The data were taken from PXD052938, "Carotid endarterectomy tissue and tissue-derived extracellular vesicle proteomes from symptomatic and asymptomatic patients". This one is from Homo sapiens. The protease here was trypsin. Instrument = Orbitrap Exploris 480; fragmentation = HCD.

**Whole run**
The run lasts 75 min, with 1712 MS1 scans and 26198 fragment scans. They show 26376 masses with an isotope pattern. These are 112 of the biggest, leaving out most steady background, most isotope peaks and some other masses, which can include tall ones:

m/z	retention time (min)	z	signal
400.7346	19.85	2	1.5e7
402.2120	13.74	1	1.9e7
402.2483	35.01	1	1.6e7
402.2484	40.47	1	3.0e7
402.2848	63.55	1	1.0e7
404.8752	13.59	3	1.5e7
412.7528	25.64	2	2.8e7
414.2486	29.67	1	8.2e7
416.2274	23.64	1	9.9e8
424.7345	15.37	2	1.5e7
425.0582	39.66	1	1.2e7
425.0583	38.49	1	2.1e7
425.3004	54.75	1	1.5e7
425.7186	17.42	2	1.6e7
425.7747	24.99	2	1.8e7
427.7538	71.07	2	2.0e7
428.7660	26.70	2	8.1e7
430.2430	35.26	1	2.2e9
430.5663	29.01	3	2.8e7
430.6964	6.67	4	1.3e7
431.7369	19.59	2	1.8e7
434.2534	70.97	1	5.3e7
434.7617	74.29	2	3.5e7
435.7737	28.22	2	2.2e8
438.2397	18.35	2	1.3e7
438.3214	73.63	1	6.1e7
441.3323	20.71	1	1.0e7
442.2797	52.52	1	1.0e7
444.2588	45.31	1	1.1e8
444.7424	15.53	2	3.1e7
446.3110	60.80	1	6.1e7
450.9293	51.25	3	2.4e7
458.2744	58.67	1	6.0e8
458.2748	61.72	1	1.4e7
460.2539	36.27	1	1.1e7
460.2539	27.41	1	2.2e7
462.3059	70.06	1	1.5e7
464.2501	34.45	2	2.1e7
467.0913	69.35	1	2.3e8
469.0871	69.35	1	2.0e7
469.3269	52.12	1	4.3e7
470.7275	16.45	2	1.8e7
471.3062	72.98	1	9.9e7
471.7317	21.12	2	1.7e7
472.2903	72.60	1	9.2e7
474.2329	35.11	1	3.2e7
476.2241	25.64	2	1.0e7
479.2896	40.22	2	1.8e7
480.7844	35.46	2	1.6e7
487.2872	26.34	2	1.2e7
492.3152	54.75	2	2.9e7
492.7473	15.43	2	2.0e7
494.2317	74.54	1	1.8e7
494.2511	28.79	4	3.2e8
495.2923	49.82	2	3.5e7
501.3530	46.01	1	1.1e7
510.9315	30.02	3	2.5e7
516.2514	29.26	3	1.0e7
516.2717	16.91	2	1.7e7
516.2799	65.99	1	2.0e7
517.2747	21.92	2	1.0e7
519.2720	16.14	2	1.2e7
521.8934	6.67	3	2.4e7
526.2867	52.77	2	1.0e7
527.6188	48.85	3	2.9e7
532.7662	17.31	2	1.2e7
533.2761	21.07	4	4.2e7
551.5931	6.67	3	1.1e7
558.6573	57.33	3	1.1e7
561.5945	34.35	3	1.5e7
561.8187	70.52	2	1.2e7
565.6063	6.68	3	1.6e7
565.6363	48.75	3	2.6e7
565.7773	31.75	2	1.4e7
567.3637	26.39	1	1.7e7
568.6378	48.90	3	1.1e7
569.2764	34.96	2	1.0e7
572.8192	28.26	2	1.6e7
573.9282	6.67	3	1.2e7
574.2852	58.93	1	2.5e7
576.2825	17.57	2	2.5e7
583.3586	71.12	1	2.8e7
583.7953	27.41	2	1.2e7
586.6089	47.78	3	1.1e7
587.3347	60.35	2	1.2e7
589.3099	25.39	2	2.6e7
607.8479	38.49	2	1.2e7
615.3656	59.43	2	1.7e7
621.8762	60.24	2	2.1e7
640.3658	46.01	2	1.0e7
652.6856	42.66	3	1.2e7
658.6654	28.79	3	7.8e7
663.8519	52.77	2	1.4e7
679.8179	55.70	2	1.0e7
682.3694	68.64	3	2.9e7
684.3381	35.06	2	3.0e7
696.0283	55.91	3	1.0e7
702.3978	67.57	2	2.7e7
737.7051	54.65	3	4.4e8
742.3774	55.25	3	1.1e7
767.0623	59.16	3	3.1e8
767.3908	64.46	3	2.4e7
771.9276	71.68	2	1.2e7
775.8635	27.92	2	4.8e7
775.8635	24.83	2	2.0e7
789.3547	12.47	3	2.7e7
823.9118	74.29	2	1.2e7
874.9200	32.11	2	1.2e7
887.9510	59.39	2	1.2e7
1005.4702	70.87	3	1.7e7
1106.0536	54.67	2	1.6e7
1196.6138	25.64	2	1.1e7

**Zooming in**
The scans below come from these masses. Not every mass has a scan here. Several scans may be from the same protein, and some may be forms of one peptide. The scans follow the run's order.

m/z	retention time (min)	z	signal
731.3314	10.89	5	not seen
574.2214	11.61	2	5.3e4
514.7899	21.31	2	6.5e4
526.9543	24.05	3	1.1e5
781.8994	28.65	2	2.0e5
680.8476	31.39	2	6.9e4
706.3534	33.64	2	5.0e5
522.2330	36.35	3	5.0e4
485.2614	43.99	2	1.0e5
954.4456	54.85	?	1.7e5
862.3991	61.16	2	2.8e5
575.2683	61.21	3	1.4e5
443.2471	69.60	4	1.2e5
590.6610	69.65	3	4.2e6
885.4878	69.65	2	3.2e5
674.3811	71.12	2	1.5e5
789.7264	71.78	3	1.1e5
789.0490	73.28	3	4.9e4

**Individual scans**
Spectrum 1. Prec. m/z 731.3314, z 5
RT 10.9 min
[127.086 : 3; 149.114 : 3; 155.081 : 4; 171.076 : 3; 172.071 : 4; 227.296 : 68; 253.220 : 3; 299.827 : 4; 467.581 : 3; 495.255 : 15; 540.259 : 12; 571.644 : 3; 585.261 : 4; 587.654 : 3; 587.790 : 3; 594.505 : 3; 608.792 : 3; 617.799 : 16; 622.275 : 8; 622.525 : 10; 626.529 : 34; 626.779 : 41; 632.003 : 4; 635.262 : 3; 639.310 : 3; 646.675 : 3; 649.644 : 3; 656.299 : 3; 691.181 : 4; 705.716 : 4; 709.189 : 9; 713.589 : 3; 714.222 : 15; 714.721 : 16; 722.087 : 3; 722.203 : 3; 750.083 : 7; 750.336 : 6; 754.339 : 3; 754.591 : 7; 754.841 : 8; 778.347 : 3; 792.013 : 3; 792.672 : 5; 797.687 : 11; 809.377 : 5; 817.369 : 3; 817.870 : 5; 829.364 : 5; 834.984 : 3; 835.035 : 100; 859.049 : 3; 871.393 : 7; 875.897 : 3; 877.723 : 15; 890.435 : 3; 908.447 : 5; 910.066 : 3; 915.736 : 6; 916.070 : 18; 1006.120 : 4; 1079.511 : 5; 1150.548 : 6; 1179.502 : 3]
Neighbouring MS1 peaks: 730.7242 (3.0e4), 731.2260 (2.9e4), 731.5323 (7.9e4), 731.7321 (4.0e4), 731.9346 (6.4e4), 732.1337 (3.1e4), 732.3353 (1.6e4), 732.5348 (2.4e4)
Matched peaks: {"a2": 127.086, "b2": 155.081, "b6": 495.255, "y12-18(2+)": 608.792, "y12(2+)": 617.799, "b8": 639.310, "y23(3+)": 778.347, "b10": 809.377, "y16(2+)": 817.369, "y16(2+)+i": 817.870, "y25(3+)": 835.035, "y27(3+)": 877.723, "b11-18": 890.435, "b11": 908.447, "y28(3+)": 915.736, "y28(3+)+i": 916.070, "b13": 1079.511, "b14": 1150.548}
Top hit: GPP(ox)GAVGSP(ox)GVNGAP(ox)GEAGRDGNP(ox)GNDGPP(ox)GRDGQP(ox)GHK (30%)
Protein: Collagen alpha-2(I) chain (COL1A2, P08123), if the peptide is right

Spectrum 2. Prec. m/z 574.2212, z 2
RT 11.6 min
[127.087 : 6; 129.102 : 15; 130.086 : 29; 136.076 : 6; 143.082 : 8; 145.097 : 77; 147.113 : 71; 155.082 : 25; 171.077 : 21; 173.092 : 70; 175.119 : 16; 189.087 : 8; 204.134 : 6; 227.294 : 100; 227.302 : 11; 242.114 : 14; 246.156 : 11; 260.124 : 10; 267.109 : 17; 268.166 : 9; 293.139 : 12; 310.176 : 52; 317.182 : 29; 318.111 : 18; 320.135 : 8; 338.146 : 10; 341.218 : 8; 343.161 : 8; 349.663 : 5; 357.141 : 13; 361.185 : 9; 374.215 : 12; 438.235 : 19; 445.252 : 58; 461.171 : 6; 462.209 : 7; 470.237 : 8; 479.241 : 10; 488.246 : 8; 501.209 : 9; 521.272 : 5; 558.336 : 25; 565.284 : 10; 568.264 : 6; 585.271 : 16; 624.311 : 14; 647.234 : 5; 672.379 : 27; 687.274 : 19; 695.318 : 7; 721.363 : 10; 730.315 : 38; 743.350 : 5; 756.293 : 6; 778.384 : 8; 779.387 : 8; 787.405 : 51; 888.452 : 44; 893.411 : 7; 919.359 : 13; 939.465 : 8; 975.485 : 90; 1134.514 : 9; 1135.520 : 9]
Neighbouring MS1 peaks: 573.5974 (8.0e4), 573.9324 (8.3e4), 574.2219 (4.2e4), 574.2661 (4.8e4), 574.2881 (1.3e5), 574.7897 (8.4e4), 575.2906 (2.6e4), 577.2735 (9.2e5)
Matched peaks: {"y1-18": 129.102, "y1-17": 130.086, "immonium Y": 136.076, "y1": 147.113, "b2": 267.109, "y2": 310.176, "b3-18": 320.135, "b3": 338.146, "y3": 461.171, "b4": 501.209, "y5": 647.234, "b6": 687.274}
Top hit: HEAYGEC(triox)YK (90%)
Protein: Collagen alpha-2(VI) chain (COL6A2, P12110)

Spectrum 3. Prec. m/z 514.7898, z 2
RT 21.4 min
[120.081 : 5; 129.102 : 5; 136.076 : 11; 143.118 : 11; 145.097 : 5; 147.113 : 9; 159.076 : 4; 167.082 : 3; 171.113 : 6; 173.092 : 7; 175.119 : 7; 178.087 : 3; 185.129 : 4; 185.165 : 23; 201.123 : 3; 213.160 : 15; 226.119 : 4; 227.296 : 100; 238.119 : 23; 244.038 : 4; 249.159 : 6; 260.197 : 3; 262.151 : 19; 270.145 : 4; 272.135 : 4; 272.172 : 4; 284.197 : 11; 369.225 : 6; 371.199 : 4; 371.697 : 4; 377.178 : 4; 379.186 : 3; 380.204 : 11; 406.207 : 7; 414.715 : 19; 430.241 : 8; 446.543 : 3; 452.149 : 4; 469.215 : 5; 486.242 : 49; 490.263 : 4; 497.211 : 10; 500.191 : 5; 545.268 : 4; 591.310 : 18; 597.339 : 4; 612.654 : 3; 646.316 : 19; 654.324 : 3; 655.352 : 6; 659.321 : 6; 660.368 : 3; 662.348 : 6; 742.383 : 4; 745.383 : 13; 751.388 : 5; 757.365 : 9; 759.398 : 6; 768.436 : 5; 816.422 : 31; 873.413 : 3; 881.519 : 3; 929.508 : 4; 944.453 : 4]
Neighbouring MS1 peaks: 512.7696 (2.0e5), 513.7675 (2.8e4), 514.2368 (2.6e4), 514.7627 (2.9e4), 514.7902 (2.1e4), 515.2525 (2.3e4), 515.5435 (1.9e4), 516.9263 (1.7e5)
Matched peaks: {"y1": 175.119, "a2": 185.165, "b2": 213.160, "b3": 284.197, "y4": 430.241, "y5": 545.268, "y6": 646.316, "y7": 745.383, "y8": 816.422, "y9": 929.508}
Top hit: VLAVTDSPAR (99%)
Protein: Solute carrier organic anion transporter family member 2B1 (SLCO2B1, O94956)

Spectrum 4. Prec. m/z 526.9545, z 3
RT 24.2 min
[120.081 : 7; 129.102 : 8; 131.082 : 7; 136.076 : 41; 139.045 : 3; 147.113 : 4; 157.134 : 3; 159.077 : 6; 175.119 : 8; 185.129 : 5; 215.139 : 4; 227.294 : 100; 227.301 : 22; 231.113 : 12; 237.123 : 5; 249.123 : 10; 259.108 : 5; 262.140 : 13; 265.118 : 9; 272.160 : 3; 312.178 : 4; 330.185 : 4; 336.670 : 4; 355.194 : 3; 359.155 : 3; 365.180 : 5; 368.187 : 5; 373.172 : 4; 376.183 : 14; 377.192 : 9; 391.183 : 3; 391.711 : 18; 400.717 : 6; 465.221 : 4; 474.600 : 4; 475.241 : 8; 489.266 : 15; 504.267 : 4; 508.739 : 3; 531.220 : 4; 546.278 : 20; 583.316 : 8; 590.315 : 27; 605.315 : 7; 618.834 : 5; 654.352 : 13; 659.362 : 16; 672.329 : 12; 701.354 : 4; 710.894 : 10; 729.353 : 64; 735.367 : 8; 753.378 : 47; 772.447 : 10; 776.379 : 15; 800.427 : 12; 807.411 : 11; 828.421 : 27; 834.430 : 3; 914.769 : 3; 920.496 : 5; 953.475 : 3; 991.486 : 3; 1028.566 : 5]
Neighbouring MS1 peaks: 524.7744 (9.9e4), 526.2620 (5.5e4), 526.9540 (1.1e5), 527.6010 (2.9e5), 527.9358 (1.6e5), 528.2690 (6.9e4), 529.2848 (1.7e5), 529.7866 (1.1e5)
Matched peaks: {"a2": 131.082, "immonium Y": 136.076, "b2": 159.077, "y1": 175.119, "b3": 272.160, "y2": 312.178, "y5(2+)": 330.185, "y3": 475.241, "y4": 546.278, "y10(2+)": 583.316, "y11(2+)": 618.834, "y12(2+)": 654.352, "y5": 659.362, "y13(2+)": 710.894, "y6": 772.447, "b9": 807.411, "b10": 920.496, "y9": 1028.566}
Top hit: SAIAAHNAALLAYHR (99%)
Protein: Prenylcysteine oxidase 1 (PCYOX1, Q9UHG3)

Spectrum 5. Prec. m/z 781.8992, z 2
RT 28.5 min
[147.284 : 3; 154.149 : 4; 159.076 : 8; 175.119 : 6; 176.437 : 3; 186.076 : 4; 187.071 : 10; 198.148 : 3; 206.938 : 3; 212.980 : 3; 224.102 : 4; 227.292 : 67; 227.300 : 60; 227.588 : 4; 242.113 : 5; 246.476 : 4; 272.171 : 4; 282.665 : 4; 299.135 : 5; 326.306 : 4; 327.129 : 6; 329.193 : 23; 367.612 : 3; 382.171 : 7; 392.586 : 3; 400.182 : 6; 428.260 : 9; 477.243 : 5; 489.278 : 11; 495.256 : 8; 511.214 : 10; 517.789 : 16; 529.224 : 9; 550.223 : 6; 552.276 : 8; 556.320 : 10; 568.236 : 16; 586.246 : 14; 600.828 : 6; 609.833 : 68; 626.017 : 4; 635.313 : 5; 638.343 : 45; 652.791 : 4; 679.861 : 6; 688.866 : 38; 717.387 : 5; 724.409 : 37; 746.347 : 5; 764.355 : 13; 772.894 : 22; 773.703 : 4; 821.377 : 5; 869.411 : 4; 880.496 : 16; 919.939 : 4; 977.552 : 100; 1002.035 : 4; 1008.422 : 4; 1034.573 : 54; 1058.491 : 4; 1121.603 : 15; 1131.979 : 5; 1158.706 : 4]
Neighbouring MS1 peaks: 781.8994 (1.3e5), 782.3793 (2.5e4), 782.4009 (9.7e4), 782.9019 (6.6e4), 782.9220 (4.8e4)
Matched peaks: {"a2": 159.076, "y1": 175.119, "b2": 187.071, "int(GPS-18)": 224.102, "int(GPS)": 242.113, "y2": 272.171, "int(GPSG)": 299.135, "b4-18": 327.129, "y3": 329.193, "y4": 428.260, "y11(2+)": 489.278, "int(PSGPVG)": 495.256, "b6-18": 511.214, "y12(2+)": 517.789, "b6": 529.224, "y6": 556.320, "b7-18": 568.236, "b7": 586.246, "y14-18(2+)": 600.828, "y14(2+)": 609.833, "y15(2+)": 638.343, "y16-18(2+)": 679.861, "y16(2+)": 688.866, "y8": 724.409, "b9-18": 764.355, "precursor-18(2+)": 772.894, "b10-18": 821.377, "y10": 880.496, "y11": 977.552, "y12": 1034.573, "y13": 1121.603}
Top hit: GETGPSGPVGPAGAVGPR (99%)
Protein: Collagen alpha-2(I) chain (COL1A2, P08123)

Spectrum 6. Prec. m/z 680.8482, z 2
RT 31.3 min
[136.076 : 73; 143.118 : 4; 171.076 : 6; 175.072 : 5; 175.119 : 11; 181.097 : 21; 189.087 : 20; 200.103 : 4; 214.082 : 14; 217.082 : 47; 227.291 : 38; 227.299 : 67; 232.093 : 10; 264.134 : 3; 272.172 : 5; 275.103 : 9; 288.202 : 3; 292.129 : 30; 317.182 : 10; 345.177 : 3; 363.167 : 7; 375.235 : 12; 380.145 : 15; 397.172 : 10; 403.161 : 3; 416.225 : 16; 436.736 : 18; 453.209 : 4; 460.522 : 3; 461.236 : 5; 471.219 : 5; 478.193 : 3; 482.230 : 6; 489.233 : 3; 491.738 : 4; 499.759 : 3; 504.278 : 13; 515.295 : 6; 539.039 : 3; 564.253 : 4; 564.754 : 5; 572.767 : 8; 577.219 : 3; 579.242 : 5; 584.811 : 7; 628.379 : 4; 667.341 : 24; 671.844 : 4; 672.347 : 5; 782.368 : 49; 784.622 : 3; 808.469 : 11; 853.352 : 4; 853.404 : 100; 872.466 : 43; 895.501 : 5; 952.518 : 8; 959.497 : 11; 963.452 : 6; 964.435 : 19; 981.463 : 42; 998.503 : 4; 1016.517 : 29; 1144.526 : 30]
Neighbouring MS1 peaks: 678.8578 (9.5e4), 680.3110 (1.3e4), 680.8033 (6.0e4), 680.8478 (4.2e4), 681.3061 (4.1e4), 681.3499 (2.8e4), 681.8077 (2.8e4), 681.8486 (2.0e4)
Matched peaks: {"b2": 175.072, "y1": 175.119, "b3-18": 214.082, "b3": 232.093, "y2": 272.172, "a4": 317.182, "b4": 345.177, "y4": 416.225, "y8(2+)": 436.736, "a6": 461.236, "b6-18": 471.219, "b6": 489.233, "y10-18(2+)": 499.759, "y5": 515.295, "y12-18(2+)": 584.811, "y6": 628.379, "precursor-18(2+)": 671.844, "precursor-18(2+)+i": 672.347, "y8-64": 808.469, "y8": 872.466, "y9-64": 895.501, "y10-64": 952.518, "y9": 959.497, "y10-18": 998.503, "y10": 1016.517}
Top hit: SSGLGSPM(ox)IVGSPR (90%); SSGLGSP(ox)MIVGSPR (10%)
The doubt is over which residue is modified.
Protein: Myeloid-associated differentiation marker (MYADM, Q96S97)

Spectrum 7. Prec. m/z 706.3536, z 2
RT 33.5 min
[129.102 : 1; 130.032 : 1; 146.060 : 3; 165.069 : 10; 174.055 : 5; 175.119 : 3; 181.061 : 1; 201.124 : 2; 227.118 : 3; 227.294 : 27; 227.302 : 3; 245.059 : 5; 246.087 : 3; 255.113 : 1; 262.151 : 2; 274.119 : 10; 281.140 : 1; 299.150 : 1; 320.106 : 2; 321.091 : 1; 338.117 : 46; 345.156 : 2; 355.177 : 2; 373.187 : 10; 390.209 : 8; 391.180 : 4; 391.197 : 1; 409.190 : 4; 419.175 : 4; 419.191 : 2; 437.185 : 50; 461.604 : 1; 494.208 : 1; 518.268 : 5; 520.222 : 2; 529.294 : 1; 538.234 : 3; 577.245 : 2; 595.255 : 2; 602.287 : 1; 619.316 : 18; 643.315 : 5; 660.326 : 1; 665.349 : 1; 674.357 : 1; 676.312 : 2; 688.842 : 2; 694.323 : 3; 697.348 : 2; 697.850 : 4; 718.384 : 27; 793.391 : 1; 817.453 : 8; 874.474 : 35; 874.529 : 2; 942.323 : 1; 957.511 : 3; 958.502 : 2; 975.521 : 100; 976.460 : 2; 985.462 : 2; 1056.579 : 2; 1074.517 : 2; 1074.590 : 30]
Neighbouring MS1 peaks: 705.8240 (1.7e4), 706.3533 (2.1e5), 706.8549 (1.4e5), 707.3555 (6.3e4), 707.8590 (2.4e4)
Matched peaks: {"y1": 175.119, "int(VT)": 201.124, "y2": 262.151, "b2-64": 274.119, "b2-18": 320.106, "b2": 338.117, "y4-17": 373.187, "y4": 390.209, "int(W(kyn)VT)": 391.197, "a3": 409.190, "b3-18": 419.175, "b3": 437.185, "y5": 518.268, "b4-18": 520.222, "b4": 538.234, "b5-18": 577.245, "b5": 595.255, "y6-17": 602.287, "y6": 619.316, "precursor-64(2+)": 674.357, "b6-18": 676.312, "b6": 694.323, "precursor-18(2+)": 697.348, "precursor-18(2+)+i": 697.850, "y7": 718.384, "b7": 793.391, "y8": 817.453, "y9": 874.474, "y10-18": 957.511, "y10-17": 958.502, "y10": 975.521, "y11-18": 1056.579, "y11": 1074.590}
Top hit: M(ox)W(kyn)VTGVVTQGASR (90%)
Protein: Lactadherin (MFGE8, Q08431)

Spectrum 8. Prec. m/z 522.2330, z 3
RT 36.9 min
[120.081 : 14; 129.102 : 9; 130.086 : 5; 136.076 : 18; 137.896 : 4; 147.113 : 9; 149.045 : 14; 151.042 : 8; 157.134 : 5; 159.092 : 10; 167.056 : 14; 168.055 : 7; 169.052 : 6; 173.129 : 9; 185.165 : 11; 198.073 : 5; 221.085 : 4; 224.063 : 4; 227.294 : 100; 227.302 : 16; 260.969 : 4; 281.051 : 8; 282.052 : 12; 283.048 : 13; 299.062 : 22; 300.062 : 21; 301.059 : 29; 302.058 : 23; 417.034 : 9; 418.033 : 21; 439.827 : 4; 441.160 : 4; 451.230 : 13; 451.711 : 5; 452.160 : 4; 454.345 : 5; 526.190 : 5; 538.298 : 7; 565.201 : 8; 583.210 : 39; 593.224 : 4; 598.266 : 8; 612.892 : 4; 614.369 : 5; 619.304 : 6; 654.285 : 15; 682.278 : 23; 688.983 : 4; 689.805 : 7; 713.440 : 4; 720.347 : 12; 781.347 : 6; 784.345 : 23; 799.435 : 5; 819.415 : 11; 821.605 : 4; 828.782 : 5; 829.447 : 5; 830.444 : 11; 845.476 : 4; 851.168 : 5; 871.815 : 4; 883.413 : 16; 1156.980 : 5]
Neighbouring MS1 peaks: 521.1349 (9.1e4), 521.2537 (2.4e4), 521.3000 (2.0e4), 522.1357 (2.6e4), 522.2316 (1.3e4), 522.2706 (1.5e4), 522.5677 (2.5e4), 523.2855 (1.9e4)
Matched peaks: {"y1-18": 129.102, "y1-17": 130.086, "y1": 147.113, "immonium W": 159.092, "y3": 451.230, "int(M(ox)NW(kyn))": 452.160, "b5": 526.190, "b6-18": 565.201, "b6": 583.210, "y4": 598.266, "a7": 654.285, "b7": 682.278, "y5-64": 720.347, "b8": 781.347, "y5": 784.345, "y6-64": 819.415, "y6": 883.413}
Top hit: HGTDDGVVWM(ox)NW(kyn)K (85%)
Protein: Fibrinogen beta chain (FGB, P02675)

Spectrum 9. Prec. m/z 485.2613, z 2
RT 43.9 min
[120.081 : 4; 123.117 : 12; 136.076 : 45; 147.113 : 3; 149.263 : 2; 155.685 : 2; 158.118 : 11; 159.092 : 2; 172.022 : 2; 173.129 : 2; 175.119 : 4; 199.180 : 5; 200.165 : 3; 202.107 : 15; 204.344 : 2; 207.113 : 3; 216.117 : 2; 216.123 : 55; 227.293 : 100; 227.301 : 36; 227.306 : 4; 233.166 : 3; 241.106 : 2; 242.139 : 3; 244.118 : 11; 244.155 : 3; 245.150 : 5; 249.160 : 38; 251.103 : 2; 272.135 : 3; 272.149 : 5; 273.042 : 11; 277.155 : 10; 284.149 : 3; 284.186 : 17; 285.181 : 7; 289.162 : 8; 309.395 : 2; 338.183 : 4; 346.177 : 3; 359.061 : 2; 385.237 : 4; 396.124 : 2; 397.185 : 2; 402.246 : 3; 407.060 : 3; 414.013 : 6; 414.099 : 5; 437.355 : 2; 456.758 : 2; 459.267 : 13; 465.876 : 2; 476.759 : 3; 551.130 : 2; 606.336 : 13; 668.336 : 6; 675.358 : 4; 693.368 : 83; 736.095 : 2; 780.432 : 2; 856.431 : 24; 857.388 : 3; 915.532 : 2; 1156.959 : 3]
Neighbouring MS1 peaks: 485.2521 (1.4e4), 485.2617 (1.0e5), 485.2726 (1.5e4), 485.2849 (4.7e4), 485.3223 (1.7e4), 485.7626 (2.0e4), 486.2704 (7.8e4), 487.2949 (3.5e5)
Matched peaks: {"immonium F": 120.081, "immonium Y": 136.076, "y1": 175.119, "a2": 249.160, "y3-17": 272.135, "b2": 277.155, "y3": 289.162, "y7-18(2+)": 338.183, "b3-18": 346.177, "y4": 402.246, "y5": 459.267, "y6": 606.336, "y7-18": 675.358, "y7": 693.368, "y8": 856.431}
Top hit: IYSFGLGGR (99%)
Protein: Sortilin (SORT1, Q99523)

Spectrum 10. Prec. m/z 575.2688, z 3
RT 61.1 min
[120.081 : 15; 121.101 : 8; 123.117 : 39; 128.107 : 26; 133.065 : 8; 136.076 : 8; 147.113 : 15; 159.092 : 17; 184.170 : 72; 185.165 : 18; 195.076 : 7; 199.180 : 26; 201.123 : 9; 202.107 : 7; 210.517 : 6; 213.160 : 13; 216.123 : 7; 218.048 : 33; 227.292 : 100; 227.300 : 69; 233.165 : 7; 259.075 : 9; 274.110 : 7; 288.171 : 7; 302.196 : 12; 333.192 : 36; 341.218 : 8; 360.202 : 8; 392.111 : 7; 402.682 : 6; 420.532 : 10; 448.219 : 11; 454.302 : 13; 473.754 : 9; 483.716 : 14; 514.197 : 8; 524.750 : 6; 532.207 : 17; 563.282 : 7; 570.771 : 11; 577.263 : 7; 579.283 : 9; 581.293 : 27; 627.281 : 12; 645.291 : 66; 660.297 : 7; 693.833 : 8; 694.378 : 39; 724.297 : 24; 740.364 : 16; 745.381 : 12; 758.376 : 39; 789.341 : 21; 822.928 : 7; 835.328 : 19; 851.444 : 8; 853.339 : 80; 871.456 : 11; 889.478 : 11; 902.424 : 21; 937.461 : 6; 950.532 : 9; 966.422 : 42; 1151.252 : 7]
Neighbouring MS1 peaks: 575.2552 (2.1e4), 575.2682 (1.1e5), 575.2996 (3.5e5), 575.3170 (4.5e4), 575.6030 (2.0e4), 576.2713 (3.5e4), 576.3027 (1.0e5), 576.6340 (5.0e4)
Matched peaks: {"y1": 147.113, "immonium W": 159.092, "y2": 333.192, "int(M(ox)ED)": 392.111, "y3": 448.219, "y7(2+)": 483.716, "b5-18": 514.197, "b5": 532.207, "y4": 577.263, "b6-64": 581.293, "b6-18": 627.281, "b6": 645.291, "y5-64": 660.297, "b7-64": 694.378, "y5": 724.297, "b7-18": 740.364, "b7": 758.376, "y6-64": 789.341, "y6-18": 835.328, "y6": 853.339, "b8": 871.456, "y7-64": 902.424, "y7": 966.422}
Top hit: M(ox)GPTELLIEM(ox)EDWK (99%)
Protein: Fibrinogen beta chain (FGB, P02675)

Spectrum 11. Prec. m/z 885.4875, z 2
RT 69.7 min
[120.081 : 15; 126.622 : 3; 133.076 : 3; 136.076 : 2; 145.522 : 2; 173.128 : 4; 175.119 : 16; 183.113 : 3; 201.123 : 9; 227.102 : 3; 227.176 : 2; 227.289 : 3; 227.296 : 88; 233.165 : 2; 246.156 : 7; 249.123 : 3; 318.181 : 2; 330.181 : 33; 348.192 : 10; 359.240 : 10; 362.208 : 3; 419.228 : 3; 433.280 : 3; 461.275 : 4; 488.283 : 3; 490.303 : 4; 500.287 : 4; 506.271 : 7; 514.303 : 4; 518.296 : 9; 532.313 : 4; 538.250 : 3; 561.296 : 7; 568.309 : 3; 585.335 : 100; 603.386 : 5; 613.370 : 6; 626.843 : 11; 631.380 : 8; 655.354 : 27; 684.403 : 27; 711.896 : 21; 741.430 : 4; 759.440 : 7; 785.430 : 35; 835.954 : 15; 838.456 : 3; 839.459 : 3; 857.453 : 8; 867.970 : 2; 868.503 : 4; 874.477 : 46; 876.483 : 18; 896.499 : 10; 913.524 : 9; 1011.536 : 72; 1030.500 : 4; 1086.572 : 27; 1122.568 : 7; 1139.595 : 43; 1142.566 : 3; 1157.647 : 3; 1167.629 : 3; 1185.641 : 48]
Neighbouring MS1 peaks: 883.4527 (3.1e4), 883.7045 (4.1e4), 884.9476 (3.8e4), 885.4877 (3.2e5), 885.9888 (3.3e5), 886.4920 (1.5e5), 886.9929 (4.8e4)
Matched peaks: {"immonium F": 120.081, "a2": 173.128, "y1": 175.119, "b2-18": 183.113, "b2": 201.123, "int(PE)": 227.102, "y2": 246.156, "int(TF)": 249.123, "int(FLG)": 318.181, "b3-18": 330.181, "b3": 348.192, "y3": 359.240, "int(TFL)": 362.208, "int(TFLG)": 419.228, "a4": 433.280, "b4": 461.275, "y4": 488.283, "a5": 490.303, "b5-18": 500.287, "y8(2+)": 506.271, "b5": 518.296, "y9-18(2+)": 561.296, "y5-17": 568.309, "y5": 585.335, "a6": 603.386, "b6-18": 613.370, "y10(2+)": 626.843, "b6": 631.380, "y11(2+)": 655.354, "y6": 684.403, "y12(2+)": 711.896, "b7-18": 741.430, "b7": 759.440, "y13(2+)": 785.430, "y14(2+)": 835.954, "y7-17": 857.453, "a8": 868.503, "y7": 874.477, "precursor-18(2+)": 876.483, "b8": 896.499, "y8": 1011.536, "b9": 1086.572, "y9-17": 1122.568, "y9": 1139.595, "a10": 1157.647, "b10-18": 1167.629, "b10": 1185.641}
Top hit: VTFLGLQHW(kyn)VPELAR (90%)
Protein: Lactadherin (MFGE8, Q08431)

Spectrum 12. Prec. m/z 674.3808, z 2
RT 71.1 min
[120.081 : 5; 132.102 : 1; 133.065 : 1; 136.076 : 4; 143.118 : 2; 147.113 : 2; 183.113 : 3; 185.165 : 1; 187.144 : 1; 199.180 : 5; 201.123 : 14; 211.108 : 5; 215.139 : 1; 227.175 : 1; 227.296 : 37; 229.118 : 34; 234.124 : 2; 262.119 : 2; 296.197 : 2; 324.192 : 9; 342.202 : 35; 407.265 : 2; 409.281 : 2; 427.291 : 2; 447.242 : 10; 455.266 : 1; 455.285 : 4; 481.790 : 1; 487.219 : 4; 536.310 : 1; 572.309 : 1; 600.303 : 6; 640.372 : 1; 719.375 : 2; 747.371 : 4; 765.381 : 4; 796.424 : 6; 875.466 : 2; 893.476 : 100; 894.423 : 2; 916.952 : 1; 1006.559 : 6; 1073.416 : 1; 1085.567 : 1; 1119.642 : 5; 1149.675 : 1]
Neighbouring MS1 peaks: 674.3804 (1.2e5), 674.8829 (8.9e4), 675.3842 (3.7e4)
Matched peaks: {"immonium F": 120.081, "immonium Y": 136.076, "y1": 147.113, "int(LI-28)": 199.180, "a2": 201.123, "b2-18": 211.108, "int(LI)": 227.175, "b2": 229.118, "b3-18": 324.192, "b3": 342.202, "y3": 407.265, "a4": 427.291, "y7(2+)": 447.242, "b4": 455.285, "int(PPYE)": 487.219, "y4": 536.310, "int(PPYEL)": 600.303, "int(PPYELF)": 747.371, "y6": 796.424, "y7-18": 875.466, "y7": 893.476, "y8": 1006.559, "y9": 1119.642}
Top hit: EVLIPPYELFK (99%)
Protein: Ecto-ADP-ribosyltransferase 4 (ART4, Q93070)

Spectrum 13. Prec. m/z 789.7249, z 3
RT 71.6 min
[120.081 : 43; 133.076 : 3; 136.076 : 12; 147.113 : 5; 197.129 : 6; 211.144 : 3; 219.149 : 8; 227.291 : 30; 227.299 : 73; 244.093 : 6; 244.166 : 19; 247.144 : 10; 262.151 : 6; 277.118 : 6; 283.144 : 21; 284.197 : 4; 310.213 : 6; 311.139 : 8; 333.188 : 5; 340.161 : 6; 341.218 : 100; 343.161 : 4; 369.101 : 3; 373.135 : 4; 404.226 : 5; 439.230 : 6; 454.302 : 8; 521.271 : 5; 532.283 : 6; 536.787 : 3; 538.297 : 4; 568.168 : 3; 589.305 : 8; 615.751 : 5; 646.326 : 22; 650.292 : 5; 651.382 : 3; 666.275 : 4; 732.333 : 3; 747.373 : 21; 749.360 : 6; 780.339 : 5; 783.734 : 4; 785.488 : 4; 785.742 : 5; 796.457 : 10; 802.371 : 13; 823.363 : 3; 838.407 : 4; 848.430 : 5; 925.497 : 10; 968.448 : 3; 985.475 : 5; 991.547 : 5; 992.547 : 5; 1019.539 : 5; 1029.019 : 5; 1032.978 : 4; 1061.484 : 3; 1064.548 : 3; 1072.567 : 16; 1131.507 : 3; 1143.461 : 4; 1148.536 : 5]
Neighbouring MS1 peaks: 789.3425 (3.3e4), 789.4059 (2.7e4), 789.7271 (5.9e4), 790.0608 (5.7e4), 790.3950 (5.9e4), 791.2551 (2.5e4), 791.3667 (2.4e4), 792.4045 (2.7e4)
Matched peaks: {"immonium F": 120.081, "immonium Y": 136.076, "y1": 147.113, "int(LP)": 211.144, "int(NE)": 244.093, "y2": 244.166, "int(FE)": 277.118, "a2": 283.144, "int(VLP)": 310.213, "b2": 311.139, "int(PAGN)": 340.161, "y3": 341.218, "int(VNE)": 343.161, "int(EEN)": 373.135, "int(PAGNV)": 439.230, "y4": 454.302, "y9(2+)": 536.787, "int(PAGNVV)": 538.297, "b6": 650.292, "b7-17": 732.333, "b7": 749.360, "y7": 796.457, "b8": 848.430, "y8": 925.497, "y19(2+)": 1029.019, "y9": 1072.567, "b11-17": 1131.507, "b11": 1148.536}
Top hit: YFPAGNVVNEGFFEENVLPPK (99%)
Protein: Golgi-associated plant pathogenesis-related protein 1 (GLIPR2, Q9H4G4)

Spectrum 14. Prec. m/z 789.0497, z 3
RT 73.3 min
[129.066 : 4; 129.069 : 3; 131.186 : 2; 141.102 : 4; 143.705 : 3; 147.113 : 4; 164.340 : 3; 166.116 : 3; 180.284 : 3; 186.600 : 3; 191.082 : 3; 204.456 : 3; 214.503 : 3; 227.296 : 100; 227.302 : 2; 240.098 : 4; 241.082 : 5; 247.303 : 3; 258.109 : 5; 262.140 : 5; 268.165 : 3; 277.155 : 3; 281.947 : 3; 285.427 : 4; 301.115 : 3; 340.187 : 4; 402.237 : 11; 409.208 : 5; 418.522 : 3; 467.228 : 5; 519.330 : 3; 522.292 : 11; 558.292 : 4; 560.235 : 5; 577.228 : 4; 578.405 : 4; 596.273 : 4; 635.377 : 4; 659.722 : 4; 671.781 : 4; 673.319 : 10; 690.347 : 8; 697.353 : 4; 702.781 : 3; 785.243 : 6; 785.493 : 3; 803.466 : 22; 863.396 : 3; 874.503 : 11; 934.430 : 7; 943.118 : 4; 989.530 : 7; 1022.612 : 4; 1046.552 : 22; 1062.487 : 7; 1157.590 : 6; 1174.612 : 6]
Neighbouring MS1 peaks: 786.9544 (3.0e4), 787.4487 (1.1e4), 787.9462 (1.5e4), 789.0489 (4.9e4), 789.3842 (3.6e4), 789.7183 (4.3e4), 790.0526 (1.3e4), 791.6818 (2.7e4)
Matched peaks: {"y1": 147.113, "y2": 262.140, "int(QGD)": 301.115, "b3": 340.187, "y7(2+)": 402.237, "y3": 409.208, "y4": 522.292, "b5": 558.292, "int(PEFAD)": 560.235, "y5": 635.377, "b6": 673.319, "y7": 803.466, "b7": 863.396, "y8": 874.503, "b8": 934.430, "y9": 989.530, "y10": 1046.552, "b9": 1062.487, "y11-17": 1157.590, "y11": 1174.612}
Top hit: LPEFADW(kyn)AQEQGDAPAILFDK (90%)
Protein: HLA class II histocompatibility antigen, DM alpha chain (HLA-DMA, P28067)

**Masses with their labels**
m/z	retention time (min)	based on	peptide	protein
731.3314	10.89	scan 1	GPP(ox)GAVGSP(ox)GVNGAP(ox)GEAGRDGNP(ox)GNDGPP(ox)GRDGQP(ox)GHK (only a guess)	COL1A2, if the peptide is right
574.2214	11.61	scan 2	HEAYGEC(triox)YK	COL6A2
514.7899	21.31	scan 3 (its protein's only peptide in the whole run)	VLAVTDSPAR	SLCO2B1 (rests on one peptide)
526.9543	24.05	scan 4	SAIAAHNAALLAYHR	PCYOX1
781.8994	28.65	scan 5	GETGPSGPVGPAGAVGPR	COL1A2
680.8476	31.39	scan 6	SSGLGSPM(ox)IVGSPR (site uncertain)	MYADM
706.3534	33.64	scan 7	M(ox)W(kyn)VTGVVTQGASR	MFGE8
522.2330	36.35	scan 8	HGTDDGVVWM(ox)NW(kyn)K	FGB
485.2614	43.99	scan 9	IYSFGLGGR	SORT1
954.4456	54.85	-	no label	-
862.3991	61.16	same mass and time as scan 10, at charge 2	M(ox)GPTELLIEM(ox)EDWK	FGB
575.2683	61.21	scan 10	M(ox)GPTELLIEM(ox)EDWK	FGB
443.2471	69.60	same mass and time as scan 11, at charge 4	VTFLGLQHW(kyn)VPELAR	MFGE8
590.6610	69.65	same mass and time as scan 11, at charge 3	VTFLGLQHW(kyn)VPELAR	MFGE8
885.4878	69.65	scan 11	VTFLGLQHW(kyn)VPELAR	MFGE8
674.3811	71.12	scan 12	EVLIPPYELFK	ART4
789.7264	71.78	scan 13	YFPAGNVVNEGFFEENVLPPK	GLIPR2
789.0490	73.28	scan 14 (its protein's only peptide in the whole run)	LPEFADW(kyn)AQEQGDAPAILFDK	HLA-DMA (rests on one peptide)

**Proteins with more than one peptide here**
- Scans 7 and 11: 2 peptides of Lactadherin (MFGE8, Q08431). These scans cover residues 93-107 and 136-148 of its 387 residues.
- Scans 8 and 10: 2 peptides of Fibrinogen beta chain (FGB, P02675). These scans cover residues 335-348 and 459-471 of its 491 residues.